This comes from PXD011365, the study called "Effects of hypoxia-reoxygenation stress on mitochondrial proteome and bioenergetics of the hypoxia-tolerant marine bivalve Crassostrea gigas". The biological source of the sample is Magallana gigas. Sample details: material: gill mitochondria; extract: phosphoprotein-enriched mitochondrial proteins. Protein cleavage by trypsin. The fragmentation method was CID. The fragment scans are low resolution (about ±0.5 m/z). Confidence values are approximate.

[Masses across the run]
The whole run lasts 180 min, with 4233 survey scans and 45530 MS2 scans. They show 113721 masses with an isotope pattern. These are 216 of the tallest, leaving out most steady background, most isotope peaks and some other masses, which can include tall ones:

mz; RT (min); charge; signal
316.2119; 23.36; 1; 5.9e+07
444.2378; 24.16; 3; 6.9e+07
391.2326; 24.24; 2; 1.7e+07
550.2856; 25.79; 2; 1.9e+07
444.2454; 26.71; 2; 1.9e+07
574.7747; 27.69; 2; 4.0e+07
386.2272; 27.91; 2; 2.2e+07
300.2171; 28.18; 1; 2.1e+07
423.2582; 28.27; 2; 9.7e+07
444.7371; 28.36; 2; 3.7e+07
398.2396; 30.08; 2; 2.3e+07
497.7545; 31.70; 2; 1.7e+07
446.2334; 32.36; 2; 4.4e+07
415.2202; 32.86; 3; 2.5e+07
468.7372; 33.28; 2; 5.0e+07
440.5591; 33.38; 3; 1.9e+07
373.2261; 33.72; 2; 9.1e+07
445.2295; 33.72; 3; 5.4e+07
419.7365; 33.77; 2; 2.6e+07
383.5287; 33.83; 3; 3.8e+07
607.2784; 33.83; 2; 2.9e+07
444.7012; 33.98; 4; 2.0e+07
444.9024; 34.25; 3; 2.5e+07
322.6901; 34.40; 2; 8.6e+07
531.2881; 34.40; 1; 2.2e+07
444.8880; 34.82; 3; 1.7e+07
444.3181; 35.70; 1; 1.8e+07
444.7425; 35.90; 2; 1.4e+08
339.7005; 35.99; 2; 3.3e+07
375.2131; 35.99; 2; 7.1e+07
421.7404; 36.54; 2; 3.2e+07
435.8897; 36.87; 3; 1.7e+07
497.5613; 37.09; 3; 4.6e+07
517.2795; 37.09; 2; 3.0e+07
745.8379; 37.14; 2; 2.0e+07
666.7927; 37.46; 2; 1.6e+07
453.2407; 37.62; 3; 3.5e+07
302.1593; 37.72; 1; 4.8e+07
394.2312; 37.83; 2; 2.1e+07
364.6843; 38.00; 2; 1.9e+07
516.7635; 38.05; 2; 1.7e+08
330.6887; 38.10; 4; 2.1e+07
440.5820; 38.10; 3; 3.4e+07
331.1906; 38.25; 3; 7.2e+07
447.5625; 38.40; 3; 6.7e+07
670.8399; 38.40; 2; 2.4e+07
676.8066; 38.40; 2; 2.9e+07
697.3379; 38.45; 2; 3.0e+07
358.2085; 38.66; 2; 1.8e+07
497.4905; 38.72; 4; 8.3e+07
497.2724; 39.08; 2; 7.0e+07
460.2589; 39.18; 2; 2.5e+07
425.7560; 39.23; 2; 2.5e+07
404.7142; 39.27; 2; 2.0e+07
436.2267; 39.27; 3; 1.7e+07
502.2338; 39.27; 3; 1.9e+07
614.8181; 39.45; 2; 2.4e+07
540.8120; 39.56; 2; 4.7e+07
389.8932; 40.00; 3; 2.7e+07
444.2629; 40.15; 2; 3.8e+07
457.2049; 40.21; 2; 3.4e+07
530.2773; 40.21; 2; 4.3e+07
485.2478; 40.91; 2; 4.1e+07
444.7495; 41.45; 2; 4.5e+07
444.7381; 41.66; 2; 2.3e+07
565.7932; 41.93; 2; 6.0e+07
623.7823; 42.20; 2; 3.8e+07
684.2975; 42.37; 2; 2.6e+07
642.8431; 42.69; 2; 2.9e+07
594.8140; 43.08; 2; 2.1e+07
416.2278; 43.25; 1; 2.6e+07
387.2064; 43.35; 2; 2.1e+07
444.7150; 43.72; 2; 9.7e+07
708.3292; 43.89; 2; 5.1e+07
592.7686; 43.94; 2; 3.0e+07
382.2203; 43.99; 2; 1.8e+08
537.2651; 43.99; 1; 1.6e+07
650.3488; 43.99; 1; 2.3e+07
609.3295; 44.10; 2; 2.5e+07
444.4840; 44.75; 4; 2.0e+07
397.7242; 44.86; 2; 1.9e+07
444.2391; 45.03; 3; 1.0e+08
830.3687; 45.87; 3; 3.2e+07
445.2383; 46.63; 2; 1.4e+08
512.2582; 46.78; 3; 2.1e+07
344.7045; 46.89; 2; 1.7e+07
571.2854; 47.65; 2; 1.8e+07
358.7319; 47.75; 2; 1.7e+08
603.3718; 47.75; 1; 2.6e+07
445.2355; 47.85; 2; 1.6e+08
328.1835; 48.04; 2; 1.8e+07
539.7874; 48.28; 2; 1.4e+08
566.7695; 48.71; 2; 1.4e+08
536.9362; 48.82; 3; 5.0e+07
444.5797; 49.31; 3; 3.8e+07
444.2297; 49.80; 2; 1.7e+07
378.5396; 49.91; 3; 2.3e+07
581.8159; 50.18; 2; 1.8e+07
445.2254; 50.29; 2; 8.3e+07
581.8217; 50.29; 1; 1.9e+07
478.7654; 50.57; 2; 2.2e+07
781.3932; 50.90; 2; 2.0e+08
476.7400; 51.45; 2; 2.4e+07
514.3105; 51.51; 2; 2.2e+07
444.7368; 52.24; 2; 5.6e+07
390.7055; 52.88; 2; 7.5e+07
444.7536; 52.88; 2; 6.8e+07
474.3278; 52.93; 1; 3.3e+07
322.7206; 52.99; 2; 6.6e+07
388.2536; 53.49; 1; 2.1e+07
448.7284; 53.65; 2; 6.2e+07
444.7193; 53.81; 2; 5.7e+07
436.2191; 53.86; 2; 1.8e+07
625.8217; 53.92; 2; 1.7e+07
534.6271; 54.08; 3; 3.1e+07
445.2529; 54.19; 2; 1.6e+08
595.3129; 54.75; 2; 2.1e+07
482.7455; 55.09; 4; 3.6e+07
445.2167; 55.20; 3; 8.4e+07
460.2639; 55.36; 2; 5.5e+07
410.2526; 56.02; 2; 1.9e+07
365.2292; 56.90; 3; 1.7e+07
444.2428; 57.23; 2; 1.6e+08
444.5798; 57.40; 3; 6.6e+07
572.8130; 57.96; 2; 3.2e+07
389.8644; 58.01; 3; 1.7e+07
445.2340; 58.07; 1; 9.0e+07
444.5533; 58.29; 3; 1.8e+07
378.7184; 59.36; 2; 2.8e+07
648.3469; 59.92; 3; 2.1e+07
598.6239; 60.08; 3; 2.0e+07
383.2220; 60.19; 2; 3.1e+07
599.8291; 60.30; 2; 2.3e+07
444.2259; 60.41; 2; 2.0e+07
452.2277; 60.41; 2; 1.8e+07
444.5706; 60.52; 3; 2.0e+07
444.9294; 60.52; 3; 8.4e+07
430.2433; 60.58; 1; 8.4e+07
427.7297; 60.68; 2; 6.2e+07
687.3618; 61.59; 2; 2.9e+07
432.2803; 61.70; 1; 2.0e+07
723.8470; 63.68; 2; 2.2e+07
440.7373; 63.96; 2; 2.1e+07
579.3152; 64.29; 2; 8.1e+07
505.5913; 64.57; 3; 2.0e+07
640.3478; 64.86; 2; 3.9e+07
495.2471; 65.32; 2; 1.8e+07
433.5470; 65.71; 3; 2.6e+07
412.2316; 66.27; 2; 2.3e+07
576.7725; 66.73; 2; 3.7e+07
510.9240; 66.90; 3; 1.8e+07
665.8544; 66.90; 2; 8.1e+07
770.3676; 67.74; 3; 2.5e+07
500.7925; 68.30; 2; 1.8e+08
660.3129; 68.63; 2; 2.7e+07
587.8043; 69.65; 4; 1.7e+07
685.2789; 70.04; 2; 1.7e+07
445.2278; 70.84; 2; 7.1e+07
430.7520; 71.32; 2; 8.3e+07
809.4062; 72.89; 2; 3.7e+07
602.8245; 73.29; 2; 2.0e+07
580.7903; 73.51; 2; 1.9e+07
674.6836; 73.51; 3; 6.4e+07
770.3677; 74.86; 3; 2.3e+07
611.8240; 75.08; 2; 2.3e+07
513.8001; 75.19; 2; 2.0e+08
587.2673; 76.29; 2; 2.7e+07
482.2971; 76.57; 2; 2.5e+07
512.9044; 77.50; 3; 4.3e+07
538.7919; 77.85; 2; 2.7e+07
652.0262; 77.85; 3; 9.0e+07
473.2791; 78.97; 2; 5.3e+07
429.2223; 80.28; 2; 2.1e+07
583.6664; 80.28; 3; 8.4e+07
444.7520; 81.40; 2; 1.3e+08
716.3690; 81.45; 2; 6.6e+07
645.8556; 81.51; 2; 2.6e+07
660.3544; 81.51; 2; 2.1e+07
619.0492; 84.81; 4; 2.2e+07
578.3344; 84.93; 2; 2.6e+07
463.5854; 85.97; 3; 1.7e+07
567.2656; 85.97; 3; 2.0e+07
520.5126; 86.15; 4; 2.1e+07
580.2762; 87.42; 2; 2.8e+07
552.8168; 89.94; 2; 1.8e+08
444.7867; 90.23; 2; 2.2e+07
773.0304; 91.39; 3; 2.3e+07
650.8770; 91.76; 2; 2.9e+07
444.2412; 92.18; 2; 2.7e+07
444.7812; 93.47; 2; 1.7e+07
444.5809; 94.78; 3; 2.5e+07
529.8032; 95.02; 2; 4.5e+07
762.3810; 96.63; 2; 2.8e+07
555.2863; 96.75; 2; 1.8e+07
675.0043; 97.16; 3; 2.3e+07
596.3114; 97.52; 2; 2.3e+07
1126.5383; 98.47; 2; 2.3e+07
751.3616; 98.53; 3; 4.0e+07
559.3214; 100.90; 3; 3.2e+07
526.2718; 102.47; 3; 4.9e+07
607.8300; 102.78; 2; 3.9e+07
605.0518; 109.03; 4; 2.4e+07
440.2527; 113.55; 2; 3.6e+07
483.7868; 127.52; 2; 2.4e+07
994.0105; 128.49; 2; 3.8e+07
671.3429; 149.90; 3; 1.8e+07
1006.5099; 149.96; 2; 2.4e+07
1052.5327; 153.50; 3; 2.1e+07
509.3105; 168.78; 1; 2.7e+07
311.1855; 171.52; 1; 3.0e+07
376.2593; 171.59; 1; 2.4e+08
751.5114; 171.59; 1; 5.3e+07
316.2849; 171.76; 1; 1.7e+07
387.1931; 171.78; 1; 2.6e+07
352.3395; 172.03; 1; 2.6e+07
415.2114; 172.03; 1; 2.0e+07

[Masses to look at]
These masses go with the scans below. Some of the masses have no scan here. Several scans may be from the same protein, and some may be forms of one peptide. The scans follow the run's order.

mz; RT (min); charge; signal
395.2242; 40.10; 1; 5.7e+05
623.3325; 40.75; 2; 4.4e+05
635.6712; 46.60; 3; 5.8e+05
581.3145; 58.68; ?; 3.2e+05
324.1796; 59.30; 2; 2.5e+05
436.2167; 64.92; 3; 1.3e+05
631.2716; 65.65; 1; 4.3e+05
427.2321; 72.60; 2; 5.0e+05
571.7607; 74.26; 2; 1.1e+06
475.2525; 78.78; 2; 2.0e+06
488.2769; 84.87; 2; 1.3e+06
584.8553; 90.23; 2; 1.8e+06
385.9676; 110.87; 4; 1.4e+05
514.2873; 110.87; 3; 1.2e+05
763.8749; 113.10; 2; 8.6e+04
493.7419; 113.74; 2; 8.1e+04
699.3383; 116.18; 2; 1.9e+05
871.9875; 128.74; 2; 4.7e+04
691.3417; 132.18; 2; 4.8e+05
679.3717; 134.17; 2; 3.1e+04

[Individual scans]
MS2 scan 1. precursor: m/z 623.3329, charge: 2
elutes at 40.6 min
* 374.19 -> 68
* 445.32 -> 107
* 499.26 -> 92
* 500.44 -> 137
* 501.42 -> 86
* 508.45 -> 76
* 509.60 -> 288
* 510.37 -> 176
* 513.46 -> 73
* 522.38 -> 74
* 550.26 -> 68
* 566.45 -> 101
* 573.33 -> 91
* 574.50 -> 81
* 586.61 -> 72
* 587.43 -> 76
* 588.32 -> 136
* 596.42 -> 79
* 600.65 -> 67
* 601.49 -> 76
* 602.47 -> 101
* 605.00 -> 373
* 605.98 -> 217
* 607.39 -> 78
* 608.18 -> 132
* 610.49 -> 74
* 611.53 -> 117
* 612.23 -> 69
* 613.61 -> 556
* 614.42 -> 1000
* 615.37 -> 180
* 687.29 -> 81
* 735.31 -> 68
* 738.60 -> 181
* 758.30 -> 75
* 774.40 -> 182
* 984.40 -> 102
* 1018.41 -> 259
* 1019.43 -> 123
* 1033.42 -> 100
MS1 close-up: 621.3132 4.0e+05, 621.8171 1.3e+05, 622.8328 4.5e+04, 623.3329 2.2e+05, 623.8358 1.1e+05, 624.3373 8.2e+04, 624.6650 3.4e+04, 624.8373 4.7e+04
Fragment annotation: no ion series assigned
Plausible peptides: no peptide assigned

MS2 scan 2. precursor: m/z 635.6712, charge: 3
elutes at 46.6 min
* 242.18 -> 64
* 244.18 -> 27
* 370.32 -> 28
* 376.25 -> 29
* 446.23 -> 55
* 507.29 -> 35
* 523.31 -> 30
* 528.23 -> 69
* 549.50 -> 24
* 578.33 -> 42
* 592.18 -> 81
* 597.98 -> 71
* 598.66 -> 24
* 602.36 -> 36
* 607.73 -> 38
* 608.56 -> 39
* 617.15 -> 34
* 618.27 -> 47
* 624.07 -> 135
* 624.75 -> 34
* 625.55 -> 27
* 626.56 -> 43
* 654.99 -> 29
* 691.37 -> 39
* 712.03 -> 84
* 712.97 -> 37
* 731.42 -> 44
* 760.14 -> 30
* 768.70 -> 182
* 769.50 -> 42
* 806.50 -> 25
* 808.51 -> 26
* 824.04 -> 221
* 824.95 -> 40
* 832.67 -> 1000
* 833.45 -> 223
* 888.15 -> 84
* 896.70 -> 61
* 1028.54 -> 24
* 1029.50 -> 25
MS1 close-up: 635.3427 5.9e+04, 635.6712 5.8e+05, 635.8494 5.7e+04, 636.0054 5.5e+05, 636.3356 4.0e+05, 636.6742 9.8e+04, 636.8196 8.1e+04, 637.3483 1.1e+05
Fragment annotation:
507.29 y_5
578.33 y_6
691.37 y_7
806.50 y_8
654.99 y_13 2+
712.03 y_14 2+
768.70 y_15 2+
832.67 y_16 2+
896.70 y_17 2+
242.18 b_2
370.32 b_3
607.73 b_11 2+
592.18 y_17-H2O 3+
Plausible peptides: {"IQQINSGEKTDLASSVSK": "99%"}

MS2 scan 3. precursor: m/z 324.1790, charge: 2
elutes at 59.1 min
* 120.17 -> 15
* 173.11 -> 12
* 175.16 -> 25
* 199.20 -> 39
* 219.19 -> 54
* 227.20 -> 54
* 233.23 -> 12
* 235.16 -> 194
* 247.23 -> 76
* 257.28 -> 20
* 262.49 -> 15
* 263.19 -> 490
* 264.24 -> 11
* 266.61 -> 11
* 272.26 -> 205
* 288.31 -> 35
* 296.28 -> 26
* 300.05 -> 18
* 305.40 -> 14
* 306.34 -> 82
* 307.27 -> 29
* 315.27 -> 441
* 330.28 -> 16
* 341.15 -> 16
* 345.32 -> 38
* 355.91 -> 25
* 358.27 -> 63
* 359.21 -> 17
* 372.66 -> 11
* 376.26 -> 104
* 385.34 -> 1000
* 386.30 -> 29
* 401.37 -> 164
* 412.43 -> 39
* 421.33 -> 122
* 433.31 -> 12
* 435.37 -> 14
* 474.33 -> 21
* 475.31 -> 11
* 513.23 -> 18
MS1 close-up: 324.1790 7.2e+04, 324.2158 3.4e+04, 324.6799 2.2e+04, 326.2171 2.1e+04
Fragment annotation: no ion series assigned
Plausible peptides: no confident match

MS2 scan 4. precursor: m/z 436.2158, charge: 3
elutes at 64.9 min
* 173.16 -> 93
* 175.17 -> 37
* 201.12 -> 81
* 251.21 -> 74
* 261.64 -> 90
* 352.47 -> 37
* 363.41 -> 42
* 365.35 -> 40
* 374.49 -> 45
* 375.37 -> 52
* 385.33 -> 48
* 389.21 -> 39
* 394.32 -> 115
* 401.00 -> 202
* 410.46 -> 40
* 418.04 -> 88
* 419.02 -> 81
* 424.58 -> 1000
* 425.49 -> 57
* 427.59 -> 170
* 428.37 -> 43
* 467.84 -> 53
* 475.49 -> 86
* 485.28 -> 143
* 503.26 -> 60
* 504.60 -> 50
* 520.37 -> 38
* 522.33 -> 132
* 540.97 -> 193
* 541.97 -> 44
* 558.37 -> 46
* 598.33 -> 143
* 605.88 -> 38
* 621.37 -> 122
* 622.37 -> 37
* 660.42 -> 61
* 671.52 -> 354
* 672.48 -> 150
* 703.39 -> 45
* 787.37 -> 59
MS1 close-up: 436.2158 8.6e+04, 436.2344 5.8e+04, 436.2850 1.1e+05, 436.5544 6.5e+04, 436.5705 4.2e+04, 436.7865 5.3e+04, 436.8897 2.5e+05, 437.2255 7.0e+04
Fragment annotation: no ion series assigned
Plausible peptides: none found

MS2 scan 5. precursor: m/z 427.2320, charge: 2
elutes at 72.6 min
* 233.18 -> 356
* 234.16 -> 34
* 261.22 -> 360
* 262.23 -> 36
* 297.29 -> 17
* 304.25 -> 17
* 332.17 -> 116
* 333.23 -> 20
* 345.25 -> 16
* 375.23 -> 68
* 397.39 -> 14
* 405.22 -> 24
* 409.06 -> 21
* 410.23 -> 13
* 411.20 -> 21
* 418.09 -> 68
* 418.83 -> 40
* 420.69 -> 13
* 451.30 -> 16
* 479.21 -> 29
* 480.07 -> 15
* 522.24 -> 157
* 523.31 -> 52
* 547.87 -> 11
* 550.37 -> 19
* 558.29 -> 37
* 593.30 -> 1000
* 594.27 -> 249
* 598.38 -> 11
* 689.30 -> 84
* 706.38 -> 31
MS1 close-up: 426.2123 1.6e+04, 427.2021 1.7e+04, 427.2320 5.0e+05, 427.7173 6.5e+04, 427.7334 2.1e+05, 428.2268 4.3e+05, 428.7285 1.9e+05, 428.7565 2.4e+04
Fragment annotation:
375.23 y_3
522.24 y_4
593.30 y_5
706.38 y_6
261.22 b_2
332.17 b_3
479.21 b_4
689.30 y_6-NH3
233.18 a_2
523.31 y_4 isotope
594.27 y_5 isotope
Plausible peptides: {"FLAFAER": "99%"}

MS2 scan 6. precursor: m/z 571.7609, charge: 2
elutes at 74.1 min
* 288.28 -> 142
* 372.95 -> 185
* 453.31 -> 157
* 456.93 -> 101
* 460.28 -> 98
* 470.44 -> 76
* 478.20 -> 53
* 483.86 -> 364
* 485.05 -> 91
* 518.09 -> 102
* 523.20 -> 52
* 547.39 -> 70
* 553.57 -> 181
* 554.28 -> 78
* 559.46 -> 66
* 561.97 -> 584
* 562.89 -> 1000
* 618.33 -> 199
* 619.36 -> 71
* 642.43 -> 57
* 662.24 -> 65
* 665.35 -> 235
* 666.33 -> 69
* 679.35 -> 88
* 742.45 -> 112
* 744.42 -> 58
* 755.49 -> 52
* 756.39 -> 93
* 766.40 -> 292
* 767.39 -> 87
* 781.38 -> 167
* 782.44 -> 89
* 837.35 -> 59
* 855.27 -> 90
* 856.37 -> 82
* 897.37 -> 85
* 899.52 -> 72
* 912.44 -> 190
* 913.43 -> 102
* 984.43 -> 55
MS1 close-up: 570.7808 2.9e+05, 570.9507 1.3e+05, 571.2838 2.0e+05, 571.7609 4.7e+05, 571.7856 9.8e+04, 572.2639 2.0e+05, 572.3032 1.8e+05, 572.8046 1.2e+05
Fragment annotation:
288.28 y_2
665.35 y_5
766.40 y_6
897.37 y_7
984.43 y_8
478.20 b_5
855.27 b_8
483.86 y_8-H2O 2+
460.28 b_5-H2O
837.35 b_8-H2O
562.89 p-H2O 2+
666.33 y_5 isotope
767.39 y_6 isotope
Plausible peptides: {"TGSMTFDDLR": "99%"}

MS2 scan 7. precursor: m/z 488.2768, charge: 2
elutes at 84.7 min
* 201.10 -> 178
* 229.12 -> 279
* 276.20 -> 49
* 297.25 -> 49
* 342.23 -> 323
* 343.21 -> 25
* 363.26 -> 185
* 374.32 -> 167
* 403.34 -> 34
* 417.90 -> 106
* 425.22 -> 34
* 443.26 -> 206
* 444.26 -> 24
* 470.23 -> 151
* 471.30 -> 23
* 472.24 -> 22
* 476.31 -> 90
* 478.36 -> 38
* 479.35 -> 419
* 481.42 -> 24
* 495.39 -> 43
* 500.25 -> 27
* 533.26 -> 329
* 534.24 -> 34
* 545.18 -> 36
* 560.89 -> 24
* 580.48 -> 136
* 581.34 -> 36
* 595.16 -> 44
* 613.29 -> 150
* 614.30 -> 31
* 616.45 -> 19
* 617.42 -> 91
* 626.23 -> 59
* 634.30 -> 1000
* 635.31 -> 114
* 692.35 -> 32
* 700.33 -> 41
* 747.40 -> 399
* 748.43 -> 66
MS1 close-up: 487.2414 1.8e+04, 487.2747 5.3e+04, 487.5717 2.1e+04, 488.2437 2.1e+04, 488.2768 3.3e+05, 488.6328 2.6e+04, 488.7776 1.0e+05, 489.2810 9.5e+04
Fragment annotation:
276.20 y_2
363.26 y_3
476.31 y_4
533.26 y_5
634.30 y_6
747.40 y_7
374.32 y_7 2+
229.12 b_2
342.23 b_3
443.26 b_4
500.25 b_5
613.29 b_6
700.33 b_7
616.45 y_6-H2O
425.22 b_4-H2O
201.10 a_2
479.35 p-H2O 2+
444.26 b_4 isotope
534.24 y_5 isotope
614.30 b_6 isotope
635.31 y_6 isotope
748.43 y_7 isotope
Plausible peptides: {"DLITGLSTR": "99%"}

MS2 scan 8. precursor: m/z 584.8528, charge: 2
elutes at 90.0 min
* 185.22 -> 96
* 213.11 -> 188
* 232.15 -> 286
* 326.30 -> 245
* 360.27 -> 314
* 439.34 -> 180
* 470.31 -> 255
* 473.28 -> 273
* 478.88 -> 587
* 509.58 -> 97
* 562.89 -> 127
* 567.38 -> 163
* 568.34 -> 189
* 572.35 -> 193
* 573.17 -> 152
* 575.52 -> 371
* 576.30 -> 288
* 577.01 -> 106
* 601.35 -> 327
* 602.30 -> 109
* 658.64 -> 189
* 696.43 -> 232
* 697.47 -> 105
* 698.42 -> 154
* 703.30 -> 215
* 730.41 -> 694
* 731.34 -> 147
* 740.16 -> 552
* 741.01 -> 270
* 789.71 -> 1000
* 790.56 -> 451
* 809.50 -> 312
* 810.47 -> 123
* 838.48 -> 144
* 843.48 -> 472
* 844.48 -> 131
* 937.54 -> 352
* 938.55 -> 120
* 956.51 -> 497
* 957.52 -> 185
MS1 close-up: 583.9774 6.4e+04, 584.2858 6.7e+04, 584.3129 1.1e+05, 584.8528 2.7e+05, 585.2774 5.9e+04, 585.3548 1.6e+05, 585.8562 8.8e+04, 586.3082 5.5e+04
Fragment annotation:
232.15 y_2
360.27 y_3
473.28 y_4
601.35 y_5
730.41 y_6
843.48 y_7
956.51 y_8
478.88 y_8 2+
213.11 b_2
326.30 b_3
439.34 b_4
568.34 b_5
696.43 b_6
809.50 b_7
937.54 b_8
185.22 a_2
575.52 p-H2O 2+
602.30 y_5 isotope
697.47 b_6 isotope
731.34 y_6 isotope
810.47 b_7 isotope
844.48 y_7 isotope
957.52 y_8 isotope
Plausible peptides: {"VILLEQIQGR": "90%"}

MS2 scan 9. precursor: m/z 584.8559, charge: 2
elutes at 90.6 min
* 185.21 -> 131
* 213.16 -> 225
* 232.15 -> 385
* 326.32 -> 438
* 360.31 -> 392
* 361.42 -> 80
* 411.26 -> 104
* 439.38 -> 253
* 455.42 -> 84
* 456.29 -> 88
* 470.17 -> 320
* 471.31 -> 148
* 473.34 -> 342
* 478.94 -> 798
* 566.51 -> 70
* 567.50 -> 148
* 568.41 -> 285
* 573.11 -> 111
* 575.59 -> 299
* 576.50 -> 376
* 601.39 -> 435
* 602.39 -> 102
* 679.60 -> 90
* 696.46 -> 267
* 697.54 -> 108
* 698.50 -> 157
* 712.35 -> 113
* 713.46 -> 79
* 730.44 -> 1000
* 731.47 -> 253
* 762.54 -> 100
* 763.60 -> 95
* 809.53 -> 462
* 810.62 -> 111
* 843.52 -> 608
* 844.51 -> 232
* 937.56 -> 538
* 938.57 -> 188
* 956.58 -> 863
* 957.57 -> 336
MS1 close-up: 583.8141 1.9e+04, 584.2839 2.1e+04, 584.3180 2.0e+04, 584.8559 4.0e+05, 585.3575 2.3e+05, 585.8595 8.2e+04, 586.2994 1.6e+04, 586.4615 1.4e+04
The same precursor as scan 8. Shared peaks include scan 8's y_2, y_3, y_4, y_5, y_6, y_7, y_8 and y_8 2+.
Fragment annotation:
232.15 y_2
360.31 y_3
473.34 y_4
601.39 y_5
730.44 y_6
843.52 y_7
956.58 y_8
478.94 y_8 2+
213.16 b_2
326.32 b_3
439.38 b_4
568.41 b_5
696.46 b_6
809.53 b_7
937.56 b_8
456.29 y_4-NH3
712.35 y_6-H2O
185.21 a_2
361.42 y_3 isotope
602.39 y_5 isotope
697.54 b_6 isotope
731.47 y_6 isotope
810.62 b_7 isotope
844.51 y_7 isotope
957.57 y_8 isotope
Plausible peptides: {"VILLEQIQGR": "99%"}

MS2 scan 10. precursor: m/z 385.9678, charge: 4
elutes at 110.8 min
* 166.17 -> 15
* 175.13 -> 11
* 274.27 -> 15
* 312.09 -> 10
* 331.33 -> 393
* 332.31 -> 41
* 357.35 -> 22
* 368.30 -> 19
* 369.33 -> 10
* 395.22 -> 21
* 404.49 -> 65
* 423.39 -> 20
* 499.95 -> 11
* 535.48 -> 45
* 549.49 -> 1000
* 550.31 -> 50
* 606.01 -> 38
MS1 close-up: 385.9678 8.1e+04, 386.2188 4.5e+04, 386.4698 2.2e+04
Fragment annotation:
331.33 y_3
549.49 b_9 2+
606.01 b_10 2+
404.49 b_10 3+
Plausible peptides: {"IHLEDFKDVLGVR": "99%"}

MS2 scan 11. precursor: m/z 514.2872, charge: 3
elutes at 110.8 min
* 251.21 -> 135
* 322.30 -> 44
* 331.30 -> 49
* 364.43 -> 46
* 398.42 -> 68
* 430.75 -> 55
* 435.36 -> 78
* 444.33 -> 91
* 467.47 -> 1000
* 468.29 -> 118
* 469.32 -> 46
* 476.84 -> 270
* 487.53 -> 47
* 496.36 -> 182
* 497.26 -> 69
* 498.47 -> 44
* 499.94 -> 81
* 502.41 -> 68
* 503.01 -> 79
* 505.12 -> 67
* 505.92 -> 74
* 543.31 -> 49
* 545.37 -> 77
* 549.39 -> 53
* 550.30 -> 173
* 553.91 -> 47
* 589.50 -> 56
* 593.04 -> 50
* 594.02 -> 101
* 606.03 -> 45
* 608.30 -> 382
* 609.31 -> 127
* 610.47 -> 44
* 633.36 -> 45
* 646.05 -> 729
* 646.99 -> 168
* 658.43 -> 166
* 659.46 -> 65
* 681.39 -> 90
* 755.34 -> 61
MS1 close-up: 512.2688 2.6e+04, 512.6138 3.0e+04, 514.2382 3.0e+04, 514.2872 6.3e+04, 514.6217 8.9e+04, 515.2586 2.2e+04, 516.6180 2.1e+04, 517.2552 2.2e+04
The same neutral mass as scan 10, at another charge and at about the same time. The peaks in common include that scan's b_9 2+, b_10 2+ and y_3.
Fragment annotation:
331.30 y_3
444.33 y_4
543.31 y_5
658.43 y_6
467.47 y_8 2+
589.50 y_10 2+
646.05 y_11 2+
476.84 y_12 3+
251.21 b_2
608.30 b_5
755.34 b_6
499.94 b_8 2+
549.39 b_9 2+
606.03 b_10 2+
609.31 b_5 isotope
659.46 y_6 isotope
Plausible peptides: {"IHLEDFKDVLGVR": "99%"}

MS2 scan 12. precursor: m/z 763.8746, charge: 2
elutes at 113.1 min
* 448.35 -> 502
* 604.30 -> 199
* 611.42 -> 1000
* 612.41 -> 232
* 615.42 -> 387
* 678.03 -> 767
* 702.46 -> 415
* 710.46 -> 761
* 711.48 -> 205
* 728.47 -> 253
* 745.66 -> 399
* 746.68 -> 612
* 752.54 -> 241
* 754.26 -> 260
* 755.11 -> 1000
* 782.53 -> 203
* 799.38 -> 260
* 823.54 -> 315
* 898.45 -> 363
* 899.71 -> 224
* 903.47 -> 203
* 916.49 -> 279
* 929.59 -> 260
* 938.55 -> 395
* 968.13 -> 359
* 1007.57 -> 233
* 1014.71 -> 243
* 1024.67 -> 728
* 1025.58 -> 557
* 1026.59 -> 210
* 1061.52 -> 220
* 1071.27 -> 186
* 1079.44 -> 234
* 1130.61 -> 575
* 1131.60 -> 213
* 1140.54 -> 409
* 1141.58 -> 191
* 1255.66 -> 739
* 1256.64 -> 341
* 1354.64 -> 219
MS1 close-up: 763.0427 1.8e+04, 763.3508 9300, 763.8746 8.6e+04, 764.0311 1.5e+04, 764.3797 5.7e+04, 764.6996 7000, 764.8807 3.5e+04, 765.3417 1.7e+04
Fragment annotation:
448.35 y_4
611.42 y_5
710.46 y_6
823.54 y_7
938.55 y_8
1025.58 y_9
1140.54 y_10
1255.66 y_11
1354.64 y_12
678.03 y_12 2+
728.47 y_13 2+
916.49 b_9
1079.44 b_10
1007.57 y_9-H2O
799.38 b_8-H2O
898.45 b_9-H2O
1061.52 b_10-H2O
755.11 p-H2O 2+
612.41 y_5 isotope
711.48 y_6 isotope
1026.59 y_9 isotope
1141.58 y_10 isotope
1256.64 y_11 isotope
Plausible peptides: {"ATVDDSDIVYGMLK": "99%"}

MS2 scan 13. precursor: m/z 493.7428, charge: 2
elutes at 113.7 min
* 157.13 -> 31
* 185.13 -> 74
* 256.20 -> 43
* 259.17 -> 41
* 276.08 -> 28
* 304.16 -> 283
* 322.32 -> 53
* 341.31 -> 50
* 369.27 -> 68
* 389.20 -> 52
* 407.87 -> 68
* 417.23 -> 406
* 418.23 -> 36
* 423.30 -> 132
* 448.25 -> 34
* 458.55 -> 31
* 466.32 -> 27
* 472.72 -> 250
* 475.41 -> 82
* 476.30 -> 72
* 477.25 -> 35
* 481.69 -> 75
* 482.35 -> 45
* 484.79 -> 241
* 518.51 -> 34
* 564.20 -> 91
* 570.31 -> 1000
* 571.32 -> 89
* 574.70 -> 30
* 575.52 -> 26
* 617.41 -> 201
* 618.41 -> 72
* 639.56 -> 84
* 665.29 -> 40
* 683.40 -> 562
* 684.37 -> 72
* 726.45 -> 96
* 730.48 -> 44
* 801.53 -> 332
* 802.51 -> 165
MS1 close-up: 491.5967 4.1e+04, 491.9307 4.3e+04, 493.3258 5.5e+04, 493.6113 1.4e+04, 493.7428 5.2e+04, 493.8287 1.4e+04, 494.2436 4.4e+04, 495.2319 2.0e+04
Fragment annotation:
322.32 y_2
423.30 y_3
570.31 y_4
683.40 y_5
407.87 y_6 2+
304.16 b_3
417.23 b_4
564.20 b_5
665.29 b_6
157.13 y_1-H2O
276.08 a_3
389.20 a_4
484.79 p-H2O 2+
418.23 b_4 isotope
571.32 y_4 isotope
684.37 y_5 isotope
Plausible peptides: {"DGMIFTFR": "99%"}

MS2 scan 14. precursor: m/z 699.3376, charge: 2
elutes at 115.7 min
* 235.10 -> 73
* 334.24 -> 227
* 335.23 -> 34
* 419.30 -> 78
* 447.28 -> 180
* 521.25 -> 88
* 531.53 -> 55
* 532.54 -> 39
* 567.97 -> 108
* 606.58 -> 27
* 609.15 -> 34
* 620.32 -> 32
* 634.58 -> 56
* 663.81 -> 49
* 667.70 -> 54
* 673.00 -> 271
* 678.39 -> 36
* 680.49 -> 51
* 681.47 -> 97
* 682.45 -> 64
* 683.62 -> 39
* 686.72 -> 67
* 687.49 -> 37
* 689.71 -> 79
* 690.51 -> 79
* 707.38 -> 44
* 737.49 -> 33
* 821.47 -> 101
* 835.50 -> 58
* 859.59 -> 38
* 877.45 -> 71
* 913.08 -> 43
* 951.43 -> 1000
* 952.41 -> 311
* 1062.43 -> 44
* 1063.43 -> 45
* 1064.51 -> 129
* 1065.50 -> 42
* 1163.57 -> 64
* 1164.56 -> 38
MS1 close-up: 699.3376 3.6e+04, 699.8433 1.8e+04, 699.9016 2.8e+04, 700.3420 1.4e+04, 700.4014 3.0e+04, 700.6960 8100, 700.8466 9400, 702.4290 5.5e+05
Fragment annotation:
521.25 y_3
620.32 y_4
707.38 y_5
951.43 y_7
1064.51 y_8
1163.57 y_9
235.10 b_2
334.24 b_3
447.28 b_4
877.45 b_8
1063.43 b_9
419.30 a_4
690.51 p-H2O 2+
952.41 y_7 isotope
1065.50 y_8 isotope
1164.56 y_9 isotope
Plausible peptides: {"SM[Oxidation]VLPFSVWC[Carbamidomethyl]R": "99%"}

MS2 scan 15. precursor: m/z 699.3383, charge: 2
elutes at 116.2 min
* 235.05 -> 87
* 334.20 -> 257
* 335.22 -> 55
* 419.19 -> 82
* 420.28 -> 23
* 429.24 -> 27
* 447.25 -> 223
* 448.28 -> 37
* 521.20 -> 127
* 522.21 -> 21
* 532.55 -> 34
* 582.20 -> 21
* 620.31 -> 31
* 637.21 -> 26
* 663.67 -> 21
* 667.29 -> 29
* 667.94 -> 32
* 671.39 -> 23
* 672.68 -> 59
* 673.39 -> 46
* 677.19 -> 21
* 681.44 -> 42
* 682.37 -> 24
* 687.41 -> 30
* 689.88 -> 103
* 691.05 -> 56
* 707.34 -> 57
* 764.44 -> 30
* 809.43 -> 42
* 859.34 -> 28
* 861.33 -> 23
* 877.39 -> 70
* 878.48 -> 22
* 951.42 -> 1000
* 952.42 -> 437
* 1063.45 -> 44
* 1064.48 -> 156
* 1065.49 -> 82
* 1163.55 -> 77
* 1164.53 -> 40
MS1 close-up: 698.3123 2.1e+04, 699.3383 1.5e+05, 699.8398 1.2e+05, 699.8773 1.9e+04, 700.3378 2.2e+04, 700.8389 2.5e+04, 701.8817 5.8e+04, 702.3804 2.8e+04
Same precursor as scan 14. Recurring here: that scan's b_8, b_9, y_3, y_4, y_5, y_7, y_8 and y_9.
Fragment annotation:
521.20 y_3
620.31 y_4
707.34 y_5
951.42 y_7
1064.48 y_8
1163.55 y_9
582.20 y_9 2+
235.05 b_2
334.20 b_3
447.25 b_4
877.39 b_8
1063.45 b_9
429.24 b_4-H2O
673.39 b_6-H2O
859.34 b_8-H2O
419.19 a_4
448.28 b_4 isotope
522.21 y_3 isotope
878.48 b_8 isotope
952.42 y_7 isotope
1065.49 y_8 isotope
1164.53 y_9 isotope
Plausible peptides: {"SM[Oxidation]VLPFSVWC[Carbamidomethyl]R": "99%"}

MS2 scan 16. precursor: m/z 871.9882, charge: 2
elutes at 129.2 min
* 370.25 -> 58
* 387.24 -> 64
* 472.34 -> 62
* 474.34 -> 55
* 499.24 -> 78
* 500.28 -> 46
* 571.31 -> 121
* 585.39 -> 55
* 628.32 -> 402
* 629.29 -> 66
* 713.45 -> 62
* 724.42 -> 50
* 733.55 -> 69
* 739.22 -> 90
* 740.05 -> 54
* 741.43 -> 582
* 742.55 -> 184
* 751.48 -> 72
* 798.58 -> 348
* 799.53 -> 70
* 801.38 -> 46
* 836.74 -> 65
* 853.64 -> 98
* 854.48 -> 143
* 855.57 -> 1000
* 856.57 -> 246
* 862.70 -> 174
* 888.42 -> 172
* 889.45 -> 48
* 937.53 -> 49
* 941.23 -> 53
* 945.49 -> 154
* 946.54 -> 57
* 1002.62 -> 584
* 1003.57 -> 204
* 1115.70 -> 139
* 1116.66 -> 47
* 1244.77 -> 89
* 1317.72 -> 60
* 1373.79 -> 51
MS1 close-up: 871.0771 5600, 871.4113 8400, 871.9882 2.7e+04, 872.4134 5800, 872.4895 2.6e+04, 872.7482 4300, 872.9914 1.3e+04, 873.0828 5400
Fragment annotation: no ion series assigned
Plausible peptides: none found

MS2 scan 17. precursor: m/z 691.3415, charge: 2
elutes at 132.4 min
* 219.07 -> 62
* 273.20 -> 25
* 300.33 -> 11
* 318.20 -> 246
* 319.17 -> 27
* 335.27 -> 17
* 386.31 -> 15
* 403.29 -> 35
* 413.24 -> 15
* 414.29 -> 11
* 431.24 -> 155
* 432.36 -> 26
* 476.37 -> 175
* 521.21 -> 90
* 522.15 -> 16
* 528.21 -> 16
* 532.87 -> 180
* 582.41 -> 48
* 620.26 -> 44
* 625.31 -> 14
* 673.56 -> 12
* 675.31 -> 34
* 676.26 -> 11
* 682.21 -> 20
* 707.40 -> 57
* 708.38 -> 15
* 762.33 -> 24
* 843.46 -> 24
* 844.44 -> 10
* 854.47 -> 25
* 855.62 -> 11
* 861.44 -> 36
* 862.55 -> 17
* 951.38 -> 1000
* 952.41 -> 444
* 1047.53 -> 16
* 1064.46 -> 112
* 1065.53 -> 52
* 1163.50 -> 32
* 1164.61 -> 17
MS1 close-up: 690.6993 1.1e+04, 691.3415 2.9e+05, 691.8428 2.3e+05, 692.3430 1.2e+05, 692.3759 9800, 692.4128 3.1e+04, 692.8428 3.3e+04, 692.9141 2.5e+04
Compared with scan 14, the neutral mass is about 15.99 Da lighter. Recurring here: scan 14's y_3, y_4, y_5, y_7, y_8 and y_9. Moved by the same mass: scan 14's b_2 to 219.07, b_3 to 318.20, b_4 to 431.24, b_8 to 861.44.
Fragment annotation:
521.21 y_3
620.26 y_4
707.40 y_5
854.47 y_6
951.38 y_7
476.37 y_7 2+
1064.46 y_8
532.87 y_8 2+
1163.50 y_9
582.41 y_9 2+
219.07 b_2
318.20 b_3
431.24 b_4
675.31 b_6
762.33 b_7
861.44 b_8
413.24 b_4-H2O
843.46 b_8-H2O
403.29 a_4
432.36 b_4 isotope
522.15 y_3 isotope
676.26 b_6 isotope
708.38 y_5 isotope
855.62 y_6 isotope
862.55 b_8 isotope
952.41 y_7 isotope
1065.53 y_8 isotope
1164.61 y_9 isotope
Plausible peptides: {"SMVLPFSVWC[Carbamidomethyl]R": "99%"}

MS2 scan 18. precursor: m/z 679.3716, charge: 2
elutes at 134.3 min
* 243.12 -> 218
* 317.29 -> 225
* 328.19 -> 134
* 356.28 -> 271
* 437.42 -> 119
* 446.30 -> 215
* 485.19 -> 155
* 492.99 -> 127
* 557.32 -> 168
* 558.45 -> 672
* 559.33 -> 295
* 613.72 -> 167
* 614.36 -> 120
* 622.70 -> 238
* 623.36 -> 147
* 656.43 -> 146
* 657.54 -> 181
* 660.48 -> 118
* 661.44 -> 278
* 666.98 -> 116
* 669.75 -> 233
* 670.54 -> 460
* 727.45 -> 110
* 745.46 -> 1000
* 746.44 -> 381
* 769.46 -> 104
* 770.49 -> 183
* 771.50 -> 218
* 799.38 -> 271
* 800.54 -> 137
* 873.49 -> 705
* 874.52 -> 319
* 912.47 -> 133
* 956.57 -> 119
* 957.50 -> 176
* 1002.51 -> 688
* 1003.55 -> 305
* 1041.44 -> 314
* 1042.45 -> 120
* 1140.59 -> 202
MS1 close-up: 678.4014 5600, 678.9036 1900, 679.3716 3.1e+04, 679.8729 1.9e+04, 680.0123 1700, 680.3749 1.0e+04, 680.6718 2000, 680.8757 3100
Fragment annotation:
317.29 y_3
446.30 y_4
559.33 y_5
745.46 y_6
873.49 y_7
437.42 y_7 2+
1002.51 y_8
558.45 y_9 2+
243.12 b_2
356.28 b_3
485.19 b_4
799.38 b_6
912.47 b_7
1041.44 b_8
1140.59 b_9
727.45 y_6-H2O
328.19 a_3
670.54 p-H2O 2+
746.44 y_6 isotope
800.54 b_6 isotope
874.52 y_7 isotope
1003.55 y_8 isotope
1042.45 b_8 isotope
Plausible peptides: {"[Acetyl]-AEIEKWIEVAK": "99%"}

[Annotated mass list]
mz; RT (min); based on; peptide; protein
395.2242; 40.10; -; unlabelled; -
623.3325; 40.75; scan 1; unlabelled; -
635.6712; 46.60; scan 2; IQQINSGEKTDLASSVSK; Small ribosomal subunit protein mS35 mitochondrial conserved domain-containing protein (A0A8W8JKB5)
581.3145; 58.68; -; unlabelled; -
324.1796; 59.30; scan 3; unlabelled; -
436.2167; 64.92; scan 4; unlabelled; -
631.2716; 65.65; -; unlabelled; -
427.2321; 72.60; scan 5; FLAFAER; beta-N-acetylhexosaminidase (A0A8W8NSB9)
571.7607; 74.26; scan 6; TGSMTFDDLR; NADPH oxidase 5 (A0A8W8NU14)
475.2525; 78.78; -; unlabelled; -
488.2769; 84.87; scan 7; DLITGLSTR; NADPH oxidase 5 (A0A8W8NU14)
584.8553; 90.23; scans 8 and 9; VILLEQIQGR; Small ribosomal subunit protein uS15m (A0A8W8J3R2)
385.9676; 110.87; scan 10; IHLEDFKDVLGVR; NADPH oxidase 5 (A0A8W8NU14)
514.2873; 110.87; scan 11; IHLEDFKDVLGVR; NADPH oxidase 5 (A0A8W8NU14)
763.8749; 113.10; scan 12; ATVDDSDIVYGMLK; N-acetyltransferase ats1 (K1R7W1)
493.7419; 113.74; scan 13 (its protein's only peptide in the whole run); DGMIFTFR; MRH domain-containing protein (A0A8W8MTF9) (rests on one peptide)
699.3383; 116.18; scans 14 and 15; SM[Oxidation]VLPFSVWC[Carbamidomethyl]R; COX2
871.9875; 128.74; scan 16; unlabelled; -
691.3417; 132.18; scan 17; SMVLPFSVWC[Carbamidomethyl]R; COX2
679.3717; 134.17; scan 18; [Acetyl]-AEIEKWIEVAK; Serine/threonine-protein phosphatase (A0A8W8KYM7)

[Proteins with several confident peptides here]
- Scans 6, 7, 10 and 11: 3 peptides of NADPH oxidase 5 (A0A8W8NU14, Magallana gigas). These scans cover residues 75-87, 184-193 and 743-751 of its 804 residues.